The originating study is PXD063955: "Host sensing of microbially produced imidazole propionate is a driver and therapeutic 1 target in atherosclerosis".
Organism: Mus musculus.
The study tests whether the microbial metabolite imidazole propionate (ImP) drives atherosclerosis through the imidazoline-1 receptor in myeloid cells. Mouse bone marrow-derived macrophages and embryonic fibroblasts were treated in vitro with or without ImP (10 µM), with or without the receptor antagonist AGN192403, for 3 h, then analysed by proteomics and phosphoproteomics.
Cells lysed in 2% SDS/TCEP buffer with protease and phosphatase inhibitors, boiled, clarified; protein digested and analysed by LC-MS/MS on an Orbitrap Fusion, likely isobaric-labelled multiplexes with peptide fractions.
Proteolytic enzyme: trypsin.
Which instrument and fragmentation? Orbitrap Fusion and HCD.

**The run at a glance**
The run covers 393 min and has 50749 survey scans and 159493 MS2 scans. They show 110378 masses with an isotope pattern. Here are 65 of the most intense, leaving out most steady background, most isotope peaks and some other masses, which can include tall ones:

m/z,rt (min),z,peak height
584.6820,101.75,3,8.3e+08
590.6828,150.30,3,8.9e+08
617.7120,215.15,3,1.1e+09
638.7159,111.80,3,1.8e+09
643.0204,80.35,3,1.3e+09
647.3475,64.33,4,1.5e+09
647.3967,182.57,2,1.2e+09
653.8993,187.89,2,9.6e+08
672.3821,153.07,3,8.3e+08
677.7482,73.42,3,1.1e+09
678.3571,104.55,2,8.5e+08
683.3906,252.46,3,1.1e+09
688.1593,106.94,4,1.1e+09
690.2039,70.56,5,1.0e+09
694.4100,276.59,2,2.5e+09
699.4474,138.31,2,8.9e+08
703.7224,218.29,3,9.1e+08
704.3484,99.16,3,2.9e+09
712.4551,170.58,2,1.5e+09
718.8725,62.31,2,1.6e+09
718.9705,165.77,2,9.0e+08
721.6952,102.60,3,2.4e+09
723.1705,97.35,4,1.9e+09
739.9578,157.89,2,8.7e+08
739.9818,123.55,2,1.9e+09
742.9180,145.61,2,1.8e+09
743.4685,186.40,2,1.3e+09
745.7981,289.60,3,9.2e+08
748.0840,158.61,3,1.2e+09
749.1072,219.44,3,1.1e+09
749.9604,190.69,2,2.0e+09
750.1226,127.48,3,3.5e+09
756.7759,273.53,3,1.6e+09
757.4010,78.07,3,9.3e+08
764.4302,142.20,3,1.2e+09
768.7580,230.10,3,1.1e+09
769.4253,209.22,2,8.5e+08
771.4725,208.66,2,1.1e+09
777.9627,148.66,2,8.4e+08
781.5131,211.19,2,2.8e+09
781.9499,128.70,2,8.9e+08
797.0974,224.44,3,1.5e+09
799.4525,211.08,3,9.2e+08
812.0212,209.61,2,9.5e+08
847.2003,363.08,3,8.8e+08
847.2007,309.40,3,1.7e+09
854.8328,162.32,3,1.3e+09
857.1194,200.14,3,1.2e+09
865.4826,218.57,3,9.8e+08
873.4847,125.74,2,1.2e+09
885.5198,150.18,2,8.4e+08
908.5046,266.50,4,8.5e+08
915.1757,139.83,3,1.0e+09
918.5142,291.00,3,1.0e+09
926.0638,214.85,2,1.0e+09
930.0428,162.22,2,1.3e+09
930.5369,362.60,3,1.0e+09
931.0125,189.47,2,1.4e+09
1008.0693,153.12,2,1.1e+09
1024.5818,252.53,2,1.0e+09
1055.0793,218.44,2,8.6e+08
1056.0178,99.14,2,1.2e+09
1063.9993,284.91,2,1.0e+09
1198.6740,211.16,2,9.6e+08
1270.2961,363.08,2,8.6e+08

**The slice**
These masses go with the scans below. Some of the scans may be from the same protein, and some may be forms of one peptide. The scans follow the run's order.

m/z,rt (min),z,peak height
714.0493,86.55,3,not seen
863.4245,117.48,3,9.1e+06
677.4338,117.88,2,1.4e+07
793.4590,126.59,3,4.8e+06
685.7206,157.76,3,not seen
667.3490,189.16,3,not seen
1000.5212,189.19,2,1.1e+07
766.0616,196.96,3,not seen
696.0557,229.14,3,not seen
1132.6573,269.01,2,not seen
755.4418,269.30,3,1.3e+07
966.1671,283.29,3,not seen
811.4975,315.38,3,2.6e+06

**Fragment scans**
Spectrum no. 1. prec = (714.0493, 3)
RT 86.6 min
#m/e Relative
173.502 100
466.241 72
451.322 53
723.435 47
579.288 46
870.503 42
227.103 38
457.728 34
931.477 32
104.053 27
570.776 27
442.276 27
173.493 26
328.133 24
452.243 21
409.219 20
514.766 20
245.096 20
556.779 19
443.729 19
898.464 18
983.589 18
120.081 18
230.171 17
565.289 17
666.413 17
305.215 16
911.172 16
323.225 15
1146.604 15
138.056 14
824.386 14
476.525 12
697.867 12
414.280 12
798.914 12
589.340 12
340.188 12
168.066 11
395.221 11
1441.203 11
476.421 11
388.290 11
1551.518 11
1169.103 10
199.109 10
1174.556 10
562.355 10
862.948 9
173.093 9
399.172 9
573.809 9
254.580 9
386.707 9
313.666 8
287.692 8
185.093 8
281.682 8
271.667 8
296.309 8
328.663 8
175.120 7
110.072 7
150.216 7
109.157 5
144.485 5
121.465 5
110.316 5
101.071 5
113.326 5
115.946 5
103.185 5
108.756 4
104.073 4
Candidate: [TMTpro]-HFNNNPEIFGSQK[TMTpro]
Match confidence: confident, 99%
From: RNA-binding protein 28 (Rbm28, Q8CGC6)
Peak labels: 451.322 y1, 666.413 y3, 723.435 y4, 870.503 y5, 983.589 y6, 442.276 b1, 589.340 b2, 409.219 b4^2, 931.477 b5, 466.241 b5^2, 514.766 b6^2, 579.288 b7^2, 562.355 y2-17, 281.682 y2-17^2, 457.728 b5-17^2, 570.776 b7-17^2, 414.280 a1, 199.109 PE-28 internal, 227.103 PE internal, 340.188 PEI internal, 101.071 immonium Q, 110.072 immonium H, 120.081 immonium F, 305.215 tag ion

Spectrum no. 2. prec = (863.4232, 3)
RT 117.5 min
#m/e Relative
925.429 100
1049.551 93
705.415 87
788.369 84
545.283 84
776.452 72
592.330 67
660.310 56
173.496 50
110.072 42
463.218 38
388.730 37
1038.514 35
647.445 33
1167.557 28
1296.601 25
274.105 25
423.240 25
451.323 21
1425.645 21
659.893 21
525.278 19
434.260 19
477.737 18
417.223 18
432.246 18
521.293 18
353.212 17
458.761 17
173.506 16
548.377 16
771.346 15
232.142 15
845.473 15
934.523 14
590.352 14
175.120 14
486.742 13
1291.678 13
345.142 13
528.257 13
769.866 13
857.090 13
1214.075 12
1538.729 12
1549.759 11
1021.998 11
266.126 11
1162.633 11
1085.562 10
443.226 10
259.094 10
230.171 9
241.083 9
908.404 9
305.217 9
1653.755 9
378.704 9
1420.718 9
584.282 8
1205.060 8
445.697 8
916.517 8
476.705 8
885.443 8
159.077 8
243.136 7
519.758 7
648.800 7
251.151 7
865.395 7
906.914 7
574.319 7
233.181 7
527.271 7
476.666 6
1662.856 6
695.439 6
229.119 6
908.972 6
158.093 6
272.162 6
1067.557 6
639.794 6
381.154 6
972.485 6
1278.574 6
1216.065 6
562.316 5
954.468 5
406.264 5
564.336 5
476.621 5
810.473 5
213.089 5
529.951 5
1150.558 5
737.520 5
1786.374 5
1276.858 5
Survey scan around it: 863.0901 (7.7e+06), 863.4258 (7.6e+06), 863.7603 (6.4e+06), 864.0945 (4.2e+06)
Candidate: [TMTpro]-ESALASADLEEELHQDQGQGR at M+1
Match confidence: probable, 90%
From: RNA-binding protein 34 (Rbm34, Q8C5L7)
Peak labels: 175.120 y1, 232.142 y2, 417.223 y4, 545.283 y5, 660.310 y6, 788.369 y7, 925.429 y8, 463.218 y8^2, 1038.514 y9, 519.758 y9^2, 1167.557 y10, 584.282 y10^2, 1296.601 y11, 648.800 y11^2, 1425.645 y12, 1538.729 y13, 769.866 y13^2, 1653.755 y14, 434.260 b1, 521.293 b2, 592.330 b3, 705.415 b4, 776.452 b5, 934.523 b7, 1049.551 b8, 1162.633 b9, 1291.678 b10, 1420.718 b11, 1549.759 b12, 1662.856 b13, 1021.998 b16^2, 158.093 y1-17, 528.257 y5-17, 771.346 y7-17, 908.404 y8-17, 639.794 y11-18^2, 574.319 b3-18, 845.473 b6-18, 916.517 b7-18, 406.264 a1, 564.336 a3, 857.090 prec-18^3, 159.077 SA internal, 229.119 DL internal, 241.083 EE-18 internal, 243.136 LE internal, 251.151 LH internal, 259.094 EE internal, 266.126 HQ internal, 272.162 SAL internal, 274.105 SAD internal, 345.142 ASAD internal, 381.154 HQD internal, 110.072 immonium H, 305.217 tag ion

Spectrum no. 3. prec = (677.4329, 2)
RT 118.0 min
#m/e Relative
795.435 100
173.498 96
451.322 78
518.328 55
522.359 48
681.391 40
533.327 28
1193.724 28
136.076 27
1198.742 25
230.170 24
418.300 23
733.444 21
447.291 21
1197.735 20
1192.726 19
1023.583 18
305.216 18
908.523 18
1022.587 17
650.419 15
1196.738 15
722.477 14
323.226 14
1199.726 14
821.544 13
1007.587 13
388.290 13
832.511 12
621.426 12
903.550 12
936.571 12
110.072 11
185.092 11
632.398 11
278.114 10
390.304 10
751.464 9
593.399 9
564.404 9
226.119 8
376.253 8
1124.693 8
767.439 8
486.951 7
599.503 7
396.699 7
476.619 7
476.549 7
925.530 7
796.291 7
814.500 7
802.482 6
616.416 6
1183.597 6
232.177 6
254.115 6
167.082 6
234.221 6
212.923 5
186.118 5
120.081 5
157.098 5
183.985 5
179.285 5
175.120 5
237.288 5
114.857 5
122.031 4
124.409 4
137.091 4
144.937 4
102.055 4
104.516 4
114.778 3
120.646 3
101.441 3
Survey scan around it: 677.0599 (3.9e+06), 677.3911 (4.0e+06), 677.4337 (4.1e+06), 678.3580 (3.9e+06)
Candidate: [TMTpro]-IDVTVAK[TMTpro]
Match confidence: confident, 99%
From: RNA-binding protein 28 (Rbm28, Q8CGC6)
Peak labels: 451.322 y1, 522.359 y2, 621.426 y3, 722.477 y4, 821.544 y5, 936.571 y6, 418.300 b1, 533.327 b2, 632.398 b3, 733.444 b4, 832.511 b5, 903.550 b6, 814.500 b5-18, 390.304 a1, 305.216 tag ion

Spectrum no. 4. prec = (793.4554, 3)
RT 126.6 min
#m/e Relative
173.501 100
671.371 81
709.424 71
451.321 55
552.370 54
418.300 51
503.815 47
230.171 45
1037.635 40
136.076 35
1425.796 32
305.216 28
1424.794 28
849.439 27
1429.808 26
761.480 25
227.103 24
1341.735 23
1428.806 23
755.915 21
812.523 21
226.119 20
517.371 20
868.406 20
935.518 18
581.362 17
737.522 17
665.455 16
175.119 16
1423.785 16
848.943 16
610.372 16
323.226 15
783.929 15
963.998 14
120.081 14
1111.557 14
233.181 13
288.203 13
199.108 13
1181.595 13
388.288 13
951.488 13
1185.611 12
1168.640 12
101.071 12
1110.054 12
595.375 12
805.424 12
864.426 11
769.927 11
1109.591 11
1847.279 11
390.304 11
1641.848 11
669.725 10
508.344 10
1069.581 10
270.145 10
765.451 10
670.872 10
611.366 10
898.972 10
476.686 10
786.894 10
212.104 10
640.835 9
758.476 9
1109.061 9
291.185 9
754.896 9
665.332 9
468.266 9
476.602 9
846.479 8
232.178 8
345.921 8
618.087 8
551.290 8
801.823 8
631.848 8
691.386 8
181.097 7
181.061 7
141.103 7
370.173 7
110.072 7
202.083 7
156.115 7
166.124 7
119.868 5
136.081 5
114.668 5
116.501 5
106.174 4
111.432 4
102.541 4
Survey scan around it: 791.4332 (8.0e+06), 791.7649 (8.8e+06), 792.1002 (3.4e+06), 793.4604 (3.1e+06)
Candidate: [TMTpro]-K[TMTpro]GPN[Deamidated]GYDPQFITK[TMTpro]
Match confidence: probable, 95%
From: Putative helicase MOV-10 (Mov10, P23249)
Peak labels: 451.321 y1, 552.370 y2, 665.455 y3, 812.523 y4, 1037.635 y6, 1641.848 y12, 737.522 b1, 503.815 b4^2, 1341.735 b7, 671.371 b7^2, 783.929 b9^2, 848.943 b10-17^2, 101.071 immonium Q, 120.081 immonium F, 136.076 immonium Y, 305.216 tag ion, 849.439 b10-17^2 M+1

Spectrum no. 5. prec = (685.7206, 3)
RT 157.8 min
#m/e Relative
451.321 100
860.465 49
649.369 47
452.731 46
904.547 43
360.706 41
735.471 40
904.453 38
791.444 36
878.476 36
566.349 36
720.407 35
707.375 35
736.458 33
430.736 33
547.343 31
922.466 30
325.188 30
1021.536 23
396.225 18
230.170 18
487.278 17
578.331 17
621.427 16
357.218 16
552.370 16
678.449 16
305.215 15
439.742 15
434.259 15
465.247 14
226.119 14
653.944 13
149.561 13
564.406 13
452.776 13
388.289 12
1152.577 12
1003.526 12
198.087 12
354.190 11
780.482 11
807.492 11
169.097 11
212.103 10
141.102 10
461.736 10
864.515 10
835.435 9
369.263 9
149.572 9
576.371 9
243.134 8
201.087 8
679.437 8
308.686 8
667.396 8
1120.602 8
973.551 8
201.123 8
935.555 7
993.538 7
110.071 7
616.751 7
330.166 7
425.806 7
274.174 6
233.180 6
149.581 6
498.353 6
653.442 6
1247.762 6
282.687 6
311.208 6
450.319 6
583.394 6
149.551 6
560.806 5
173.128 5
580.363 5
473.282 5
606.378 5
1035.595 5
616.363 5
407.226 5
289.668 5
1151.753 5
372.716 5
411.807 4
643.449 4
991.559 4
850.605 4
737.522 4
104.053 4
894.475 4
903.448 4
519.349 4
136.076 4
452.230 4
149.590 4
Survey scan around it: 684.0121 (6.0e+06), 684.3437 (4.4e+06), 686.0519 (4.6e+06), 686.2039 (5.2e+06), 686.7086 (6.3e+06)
Candidate: [TMTpro]-C[Carbamidomethyl]LAAASLEAEGGGLK[TMTpro]
Match confidence: confident, 99%
From: RNA-binding protein 28 (Rbm28, Q8CGC6)
Peak labels: 451.321 y1, 564.406 y2, 621.427 y3, 678.449 y4, 735.471 y5, 864.515 y6, 935.555 y7, 465.247 b1, 578.331 b2, 649.369 b3, 720.407 b4, 791.444 b5, 878.476 b6, 991.559 b7, 1120.602 b8, 860.465 b6-18, 973.551 b7-18, 330.166 SLE internal, 305.215 tag ion
Probable co-eluting peptide: [TMTpro]-ELC[Carbamidomethyl]QSVMPAGIDK[TMTpro]/3 at m/z 686.04, with 547.343 b2, 566.349 y2, 679.437 y3, 707.375 b3, 736.458 y4, 807.492 y5, 835.435 b4, 904.547 y6, 922.466 b5, 1021.536 b6, 1152.577 b7

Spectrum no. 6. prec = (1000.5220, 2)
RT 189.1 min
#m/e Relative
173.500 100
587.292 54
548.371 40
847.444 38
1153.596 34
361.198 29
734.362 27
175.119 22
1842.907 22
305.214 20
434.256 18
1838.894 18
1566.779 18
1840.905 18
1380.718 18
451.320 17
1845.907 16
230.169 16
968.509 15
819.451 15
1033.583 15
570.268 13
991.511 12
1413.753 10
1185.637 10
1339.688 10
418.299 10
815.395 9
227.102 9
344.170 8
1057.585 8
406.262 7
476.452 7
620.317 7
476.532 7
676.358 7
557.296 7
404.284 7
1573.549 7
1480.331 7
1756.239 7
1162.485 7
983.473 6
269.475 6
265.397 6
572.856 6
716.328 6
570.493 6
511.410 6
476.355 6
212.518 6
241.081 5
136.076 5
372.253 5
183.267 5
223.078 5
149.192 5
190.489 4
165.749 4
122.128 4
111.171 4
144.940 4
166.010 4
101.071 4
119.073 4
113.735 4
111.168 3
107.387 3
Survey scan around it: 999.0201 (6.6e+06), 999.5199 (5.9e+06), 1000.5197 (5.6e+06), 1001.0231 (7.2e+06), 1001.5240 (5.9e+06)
Candidate: [TMTpro]-EGEGGLPLQVEPEWR
Match confidence: confident, 99%
From: Putative helicase MOV-10 (Mov10, P23249)
Peak labels: 175.119 y1, 361.198 y2, 587.292 y4, 716.328 y5, 815.395 y6, 1153.596 y9, 1380.718 y12, 1566.779 y14, 434.256 b1, 620.317 b3, 734.362 b5, 847.444 b6, 1057.585 b8, 1185.637 b9, 1413.753 b11, 344.170 y2-17, 570.268 y4-17, 406.262 a1, 819.451 a6, 991.511 prec-18^2, 227.102 EP internal, 101.071 immonium Q, 305.214 tag ion

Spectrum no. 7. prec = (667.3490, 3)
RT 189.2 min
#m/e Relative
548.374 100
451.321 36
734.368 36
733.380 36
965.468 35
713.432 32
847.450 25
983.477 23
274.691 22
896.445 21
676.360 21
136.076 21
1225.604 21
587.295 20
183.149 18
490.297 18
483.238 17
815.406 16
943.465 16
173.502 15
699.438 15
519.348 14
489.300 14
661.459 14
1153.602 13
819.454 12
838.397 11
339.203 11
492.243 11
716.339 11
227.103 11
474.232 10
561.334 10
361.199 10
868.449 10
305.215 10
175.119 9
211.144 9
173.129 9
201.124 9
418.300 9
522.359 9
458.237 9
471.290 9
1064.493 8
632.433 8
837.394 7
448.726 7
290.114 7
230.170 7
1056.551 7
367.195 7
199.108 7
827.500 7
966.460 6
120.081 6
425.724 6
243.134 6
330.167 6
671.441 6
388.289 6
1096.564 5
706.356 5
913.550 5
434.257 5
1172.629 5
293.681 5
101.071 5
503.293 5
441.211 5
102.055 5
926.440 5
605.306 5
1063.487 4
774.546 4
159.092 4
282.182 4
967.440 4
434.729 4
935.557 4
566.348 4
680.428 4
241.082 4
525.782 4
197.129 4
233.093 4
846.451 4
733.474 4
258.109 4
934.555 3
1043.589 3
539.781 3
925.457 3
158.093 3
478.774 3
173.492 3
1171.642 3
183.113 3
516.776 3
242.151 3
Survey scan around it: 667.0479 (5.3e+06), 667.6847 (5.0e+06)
Same neutral mass as scan 6, in a different charge state and at about the same time. The peaks in common include that scan's b5, b6, y1, y2, y4, y5, y6 and y9.
Candidate: [TMTpro]-EGEGGLPLQVEPEWR
Match confidence: confident, 99%
From: Putative helicase MOV-10 (Mov10, P23249)
Peak labels: 175.119 y1, 361.199 y2, 587.295 y4, 716.339 y5, 815.406 y6, 943.465 y7, 1056.551 y8, 1153.602 y9, 434.257 b1, 734.368 b5, 847.450 b6, 158.093 y1-17, 925.457 y7-18, 926.440 y7-17, 819.454 a6, 101.071 immonium Q, 102.055 immonium E, 159.092 immonium W, 305.215 tag ion
Probable co-eluting peptide: [TMTpro]-GQADGYSLEILPK[TMTpro]/3 at m/z 667.05, with 451.321 y1, 490.297 b2, 548.374 y2, 561.334 b3, 661.459 y3, 676.360 b4, 733.380 b5, 774.546 y4, 896.445 b6, 983.477 b7, 1096.564 b8, 1225.604 b9

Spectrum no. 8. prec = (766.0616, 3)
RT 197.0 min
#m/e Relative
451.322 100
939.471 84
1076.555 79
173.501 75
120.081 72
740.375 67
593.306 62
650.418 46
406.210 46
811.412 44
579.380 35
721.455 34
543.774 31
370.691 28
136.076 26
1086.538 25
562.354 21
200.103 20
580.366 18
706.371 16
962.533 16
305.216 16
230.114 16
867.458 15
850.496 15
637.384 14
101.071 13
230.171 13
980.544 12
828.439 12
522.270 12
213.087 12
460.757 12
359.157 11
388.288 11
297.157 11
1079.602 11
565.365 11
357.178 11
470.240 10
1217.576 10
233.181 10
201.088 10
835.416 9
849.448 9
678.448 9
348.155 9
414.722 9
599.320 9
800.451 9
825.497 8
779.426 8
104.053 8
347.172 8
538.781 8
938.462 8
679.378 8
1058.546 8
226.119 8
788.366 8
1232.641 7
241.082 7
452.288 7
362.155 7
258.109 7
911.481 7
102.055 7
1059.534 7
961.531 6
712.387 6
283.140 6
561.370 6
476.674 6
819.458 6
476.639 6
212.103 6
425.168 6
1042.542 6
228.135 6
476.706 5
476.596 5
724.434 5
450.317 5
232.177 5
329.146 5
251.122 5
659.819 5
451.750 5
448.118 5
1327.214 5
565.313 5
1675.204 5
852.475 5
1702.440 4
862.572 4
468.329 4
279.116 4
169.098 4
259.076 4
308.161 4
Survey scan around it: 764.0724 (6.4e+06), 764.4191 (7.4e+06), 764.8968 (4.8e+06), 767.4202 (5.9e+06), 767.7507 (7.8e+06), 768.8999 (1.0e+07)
Candidate: [TMTpro]-GC[Carbamidomethyl]AFAQFMTQEAAQK[TMTpro]
Match confidence: confident, 99%
From: RNA-binding protein 28 (Rbm28, Q8CGC6)
Peak labels: 451.322 y1, 579.380 y2, 650.418 y3, 721.455 y4, 850.496 y5, 1079.602 y7, 522.270 b2, 593.306 b3, 740.375 b4, 811.412 b5, 939.471 b6, 1086.538 b7, 1217.576 b8, 561.370 y2-18, 562.354 y2-17, 961.531 y6-17, 565.313 a3, 911.481 a6, 1058.546 a7, 200.103 AQ internal, 201.088 EA internal, 212.103 TQ-18 internal, 230.114 TQ internal, 251.122 FM-28 internal, 258.109 QE internal, 279.116 FM internal, 329.146 QEA internal, 347.172 FAQ internal, 359.157 TQE internal, 101.071 immonium Q, 102.055 immonium E, 104.053 immonium M, 120.081 immonium F, 305.216 tag ion

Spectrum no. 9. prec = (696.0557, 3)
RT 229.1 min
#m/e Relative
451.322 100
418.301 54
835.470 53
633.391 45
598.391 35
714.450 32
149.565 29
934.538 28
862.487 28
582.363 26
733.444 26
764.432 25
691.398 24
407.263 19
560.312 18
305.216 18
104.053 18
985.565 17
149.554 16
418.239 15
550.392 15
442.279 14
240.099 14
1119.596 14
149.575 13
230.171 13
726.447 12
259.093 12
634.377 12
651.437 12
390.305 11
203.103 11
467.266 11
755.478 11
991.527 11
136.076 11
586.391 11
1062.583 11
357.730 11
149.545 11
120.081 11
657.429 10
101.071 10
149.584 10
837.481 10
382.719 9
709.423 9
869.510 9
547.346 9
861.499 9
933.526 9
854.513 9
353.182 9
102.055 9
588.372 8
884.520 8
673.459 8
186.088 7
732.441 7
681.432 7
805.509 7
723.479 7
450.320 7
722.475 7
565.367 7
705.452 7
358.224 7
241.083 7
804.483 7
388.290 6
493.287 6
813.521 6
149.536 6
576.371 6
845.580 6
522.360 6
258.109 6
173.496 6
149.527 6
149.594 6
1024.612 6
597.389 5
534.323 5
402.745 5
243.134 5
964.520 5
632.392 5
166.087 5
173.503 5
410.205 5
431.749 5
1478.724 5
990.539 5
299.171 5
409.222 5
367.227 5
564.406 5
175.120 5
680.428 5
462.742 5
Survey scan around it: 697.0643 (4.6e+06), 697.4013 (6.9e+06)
Candidate: AGTK[TMTpro]AAEGVSAADMAK[TMTpro]
Match confidence: possible, 55%
Could also be: other [possible, 45%]
From: RNA-binding protein 28 (Rbm28, Q8CGC6), if the peptide is right
Peak labels: 733.444 b5, 367.227 b5^2, 804.483 b6, 402.745 b6^2, 933.526 b7, 467.266 b7^2, 990.539 b8, 358.224 b5-18^2, 101.071 a2, 705.452 a5, 102.055 immonium E, 104.053 immonium M

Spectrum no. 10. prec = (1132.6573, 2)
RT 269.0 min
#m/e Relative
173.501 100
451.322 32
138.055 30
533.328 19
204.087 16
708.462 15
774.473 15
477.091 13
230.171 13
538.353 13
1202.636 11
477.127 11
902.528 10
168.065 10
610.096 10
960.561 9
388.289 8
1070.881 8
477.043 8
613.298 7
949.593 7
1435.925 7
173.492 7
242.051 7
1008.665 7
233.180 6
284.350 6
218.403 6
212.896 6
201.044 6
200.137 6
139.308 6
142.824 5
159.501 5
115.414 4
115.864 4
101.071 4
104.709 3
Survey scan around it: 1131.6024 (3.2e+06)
Candidate: [TMTpro]-LDLQQGQDLLQGLSK[TMTpro]
Match confidence: confident, 99%
From: Putative helicase MOV-10 (Mov10, P23249)
Peak labels: 451.322 y1, 538.353 y2, 708.462 y4, 949.593 y6, 533.328 b2, 774.473 b4, 902.528 b5, 1202.636 b8, 101.071 immonium Q

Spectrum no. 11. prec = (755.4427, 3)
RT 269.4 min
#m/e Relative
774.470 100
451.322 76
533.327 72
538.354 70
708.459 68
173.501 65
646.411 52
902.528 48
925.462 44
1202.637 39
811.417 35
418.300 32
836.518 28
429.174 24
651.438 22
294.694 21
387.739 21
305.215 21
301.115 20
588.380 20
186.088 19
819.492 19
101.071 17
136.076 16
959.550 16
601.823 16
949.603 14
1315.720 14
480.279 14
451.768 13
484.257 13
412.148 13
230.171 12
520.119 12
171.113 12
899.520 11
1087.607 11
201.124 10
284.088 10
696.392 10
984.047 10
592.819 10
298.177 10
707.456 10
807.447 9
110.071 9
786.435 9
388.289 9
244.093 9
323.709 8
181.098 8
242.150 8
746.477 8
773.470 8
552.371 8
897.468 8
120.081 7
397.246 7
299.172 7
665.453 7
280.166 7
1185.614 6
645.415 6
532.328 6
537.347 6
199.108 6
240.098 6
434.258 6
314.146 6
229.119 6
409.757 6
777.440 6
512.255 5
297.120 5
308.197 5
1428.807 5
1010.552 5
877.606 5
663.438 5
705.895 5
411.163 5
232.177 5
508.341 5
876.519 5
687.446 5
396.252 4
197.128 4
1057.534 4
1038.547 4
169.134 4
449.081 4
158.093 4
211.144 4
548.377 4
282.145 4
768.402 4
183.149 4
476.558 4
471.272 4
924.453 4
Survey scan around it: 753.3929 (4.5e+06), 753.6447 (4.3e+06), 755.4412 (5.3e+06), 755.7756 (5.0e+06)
Same neutral mass as scan 10, in a different charge state and at about the same time. The peaks in common include scan 10's b2, b4, b5, b8, y1, y2, y4 and y6.
Candidate: [TMTpro]-LDLQQGQDLLQGLSK[TMTpro]
Match confidence: confident, 99%
From: Putative helicase MOV-10 (Mov10, P23249)
Peak labels: 451.322 y1, 538.354 y2, 651.438 y3, 708.459 y4, 836.518 y5, 949.603 y6, 418.300 b1, 533.327 b2, 646.411 b3, 774.470 b4, 902.528 b5, 959.550 b6, 1087.607 b7, 1202.637 b8, 1315.720 b9, 1428.807 b10, 819.492 y5-17, 409.757 y5-18^2, 1185.614 b8-17, 746.477 a4, 158.093 QG-28 internal, 171.113 GL internal, 186.088 QG internal, 201.124 LS internal, 229.119 DL internal, 242.150 LQ internal, 244.093 QD internal, 299.172 LQG internal, 301.115 GQD internal, 314.146 QQG internal, 429.174 QGQD internal, 101.071 immonium Q, 305.215 tag ion

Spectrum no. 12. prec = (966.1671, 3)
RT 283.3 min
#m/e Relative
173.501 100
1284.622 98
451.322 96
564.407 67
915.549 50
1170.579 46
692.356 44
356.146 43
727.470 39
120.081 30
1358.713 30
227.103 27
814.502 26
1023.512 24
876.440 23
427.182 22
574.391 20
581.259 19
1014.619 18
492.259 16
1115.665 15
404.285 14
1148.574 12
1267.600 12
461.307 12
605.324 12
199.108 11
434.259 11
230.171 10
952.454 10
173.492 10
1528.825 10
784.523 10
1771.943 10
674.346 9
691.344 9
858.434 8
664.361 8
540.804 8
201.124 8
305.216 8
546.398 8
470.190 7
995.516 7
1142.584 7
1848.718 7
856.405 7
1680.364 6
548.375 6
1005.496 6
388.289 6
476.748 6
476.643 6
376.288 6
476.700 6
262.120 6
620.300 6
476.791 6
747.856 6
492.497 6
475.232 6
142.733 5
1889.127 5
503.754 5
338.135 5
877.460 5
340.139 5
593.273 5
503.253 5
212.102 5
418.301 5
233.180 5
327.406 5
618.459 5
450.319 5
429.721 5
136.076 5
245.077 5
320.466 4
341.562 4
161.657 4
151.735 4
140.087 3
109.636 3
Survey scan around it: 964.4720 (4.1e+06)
Candidate: [TMTpro]-EGNSPSFFNPEEAATVTSYLK[TMTpro]
Match confidence: confident, 99%
From: Putative helicase MOV-10 (Mov10, P23249)
Peak labels: 451.322 y1, 564.407 y2, 727.470 y3, 814.502 y4, 915.549 y5, 1014.619 y6, 1115.665 y7, 434.259 b1, 605.324 b3, 692.356 b4, 876.440 b6, 1023.512 b7, 1170.579 b8, 1284.622 b9, 546.398 y2-18, 674.346 b4-18, 858.434 b6-18, 1005.496 b7-18, 1267.600 b9-17, 664.361 a4, 995.516 a7, 1142.584 a8, 199.108 PE-28 internal, 201.124 TV internal, 212.102 NP internal, 227.103 PE internal, 262.120 FN internal, 338.135 PEE-18 internal, 356.146 PEE internal, 427.182 PEEA internal, 470.190 NPEE internal, 593.273 PSFFN internal, 120.081 immonium F, 136.076 immonium Y, 305.216 tag ion
Probable co-eluting peptide: [TMTpro]-VGLPLPVPFSEPGYR/2 at m/z 966.55, with 461.307 b2, 492.259 y4, 574.391 b3, 784.523 b5, 952.454 y8, 1148.574 y10, 1358.713 y12, 1528.825 y14

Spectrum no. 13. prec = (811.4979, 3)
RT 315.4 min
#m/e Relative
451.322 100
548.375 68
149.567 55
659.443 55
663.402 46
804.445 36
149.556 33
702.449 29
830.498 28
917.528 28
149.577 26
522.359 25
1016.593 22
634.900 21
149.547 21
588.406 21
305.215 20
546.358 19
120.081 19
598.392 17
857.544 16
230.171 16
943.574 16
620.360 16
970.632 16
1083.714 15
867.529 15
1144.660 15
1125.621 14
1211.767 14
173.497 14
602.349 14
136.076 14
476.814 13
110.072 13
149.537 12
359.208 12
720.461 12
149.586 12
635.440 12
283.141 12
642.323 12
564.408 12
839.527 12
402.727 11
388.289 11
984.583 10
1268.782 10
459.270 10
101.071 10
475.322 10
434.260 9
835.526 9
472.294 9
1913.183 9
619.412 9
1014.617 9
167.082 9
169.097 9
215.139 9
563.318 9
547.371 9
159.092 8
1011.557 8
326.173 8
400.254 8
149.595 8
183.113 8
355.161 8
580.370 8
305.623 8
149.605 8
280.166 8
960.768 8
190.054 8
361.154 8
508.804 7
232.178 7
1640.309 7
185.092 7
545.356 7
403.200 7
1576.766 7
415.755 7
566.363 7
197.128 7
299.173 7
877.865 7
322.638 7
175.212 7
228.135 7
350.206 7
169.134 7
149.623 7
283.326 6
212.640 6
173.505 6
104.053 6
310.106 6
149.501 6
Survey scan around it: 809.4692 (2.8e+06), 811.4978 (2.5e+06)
Candidate: [TMTpro]-QLLPTLLQGPSIFTAPK[TMTpro]
Match confidence: confident, 99%
From: Putative helicase MOV-10 (Mov10, P23249)
Peak labels: 451.322 y1, 548.375 y2, 619.412 y3, 720.461 y4, 867.529 y5, 546.358 b2, 659.443 b3, 857.544 b5, 970.632 b6, 1083.714 b7, 1211.767 b8, 702.449 y4-18, 839.527 b5-18, 283.141 QGP internal, 299.173 LQG internal, 101.071 immonium Q, 120.081 immonium F, 305.215 tag ion
Probable co-eluting peptide: [TMTpro]-ELQELVQYPVEHPDK[TMTpro]/3 at m/z 811.45, with 663.402 y3, 804.445 b4, 917.528 b5, 1016.593 b6, 1125.621 y7, 1144.660 b7

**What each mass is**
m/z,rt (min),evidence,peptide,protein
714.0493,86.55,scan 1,[TMTpro]-HFNNNPEIFGSQK[TMTpro],Rbm28
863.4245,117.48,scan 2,[TMTpro]-ESALASADLEEELHQDQGQGR at M+1,Rbm34
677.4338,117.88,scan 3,[TMTpro]-IDVTVAK[TMTpro],Rbm28
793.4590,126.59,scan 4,[TMTpro]-K[TMTpro]GPN[Deamidated]GYDPQFITK[TMTpro],Mov10
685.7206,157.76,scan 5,[TMTpro]-C[Carbamidomethyl]LAAASLEAEGGGLK[TMTpro],Rbm28
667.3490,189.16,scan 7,[TMTpro]-EGEGGLPLQVEPEWR,Mov10
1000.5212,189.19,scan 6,[TMTpro]-EGEGGLPLQVEPEWR,Mov10
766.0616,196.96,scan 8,[TMTpro]-GC[Carbamidomethyl]AFAQFMTQEAAQK[TMTpro],Rbm28
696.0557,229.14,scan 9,AGTK[TMTpro]AAEGVSAADMAK[TMTpro] (uncertain),"Rbm28, if the peptide is right"
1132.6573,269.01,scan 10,[TMTpro]-LDLQQGQDLLQGLSK[TMTpro],Mov10
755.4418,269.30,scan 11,[TMTpro]-LDLQQGQDLLQGLSK[TMTpro],Mov10
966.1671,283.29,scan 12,[TMTpro]-EGNSPSFFNPEEAATVTSYLK[TMTpro],Mov10
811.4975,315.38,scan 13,[TMTpro]-QLLPTLLQGPSIFTAPK[TMTpro],Mov10

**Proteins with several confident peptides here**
- Scans 1, 3, 5 and 8: 4 peptides of RNA-binding protein 28 (Rbm28, Q8CGC6). These scans cover residues 73-79, 367-396 and 549-561 of its 750 residues. Scan 9 may belong here too.
- Scans 4, 6, 7, 10, 11, 12 and 13: 5 peptides of Putative helicase MOV-10 (Mov10, P23249). These scans cover residues 303-319, 716-728, 789-809, 954-968 and 987-1001 of its 1004 residues.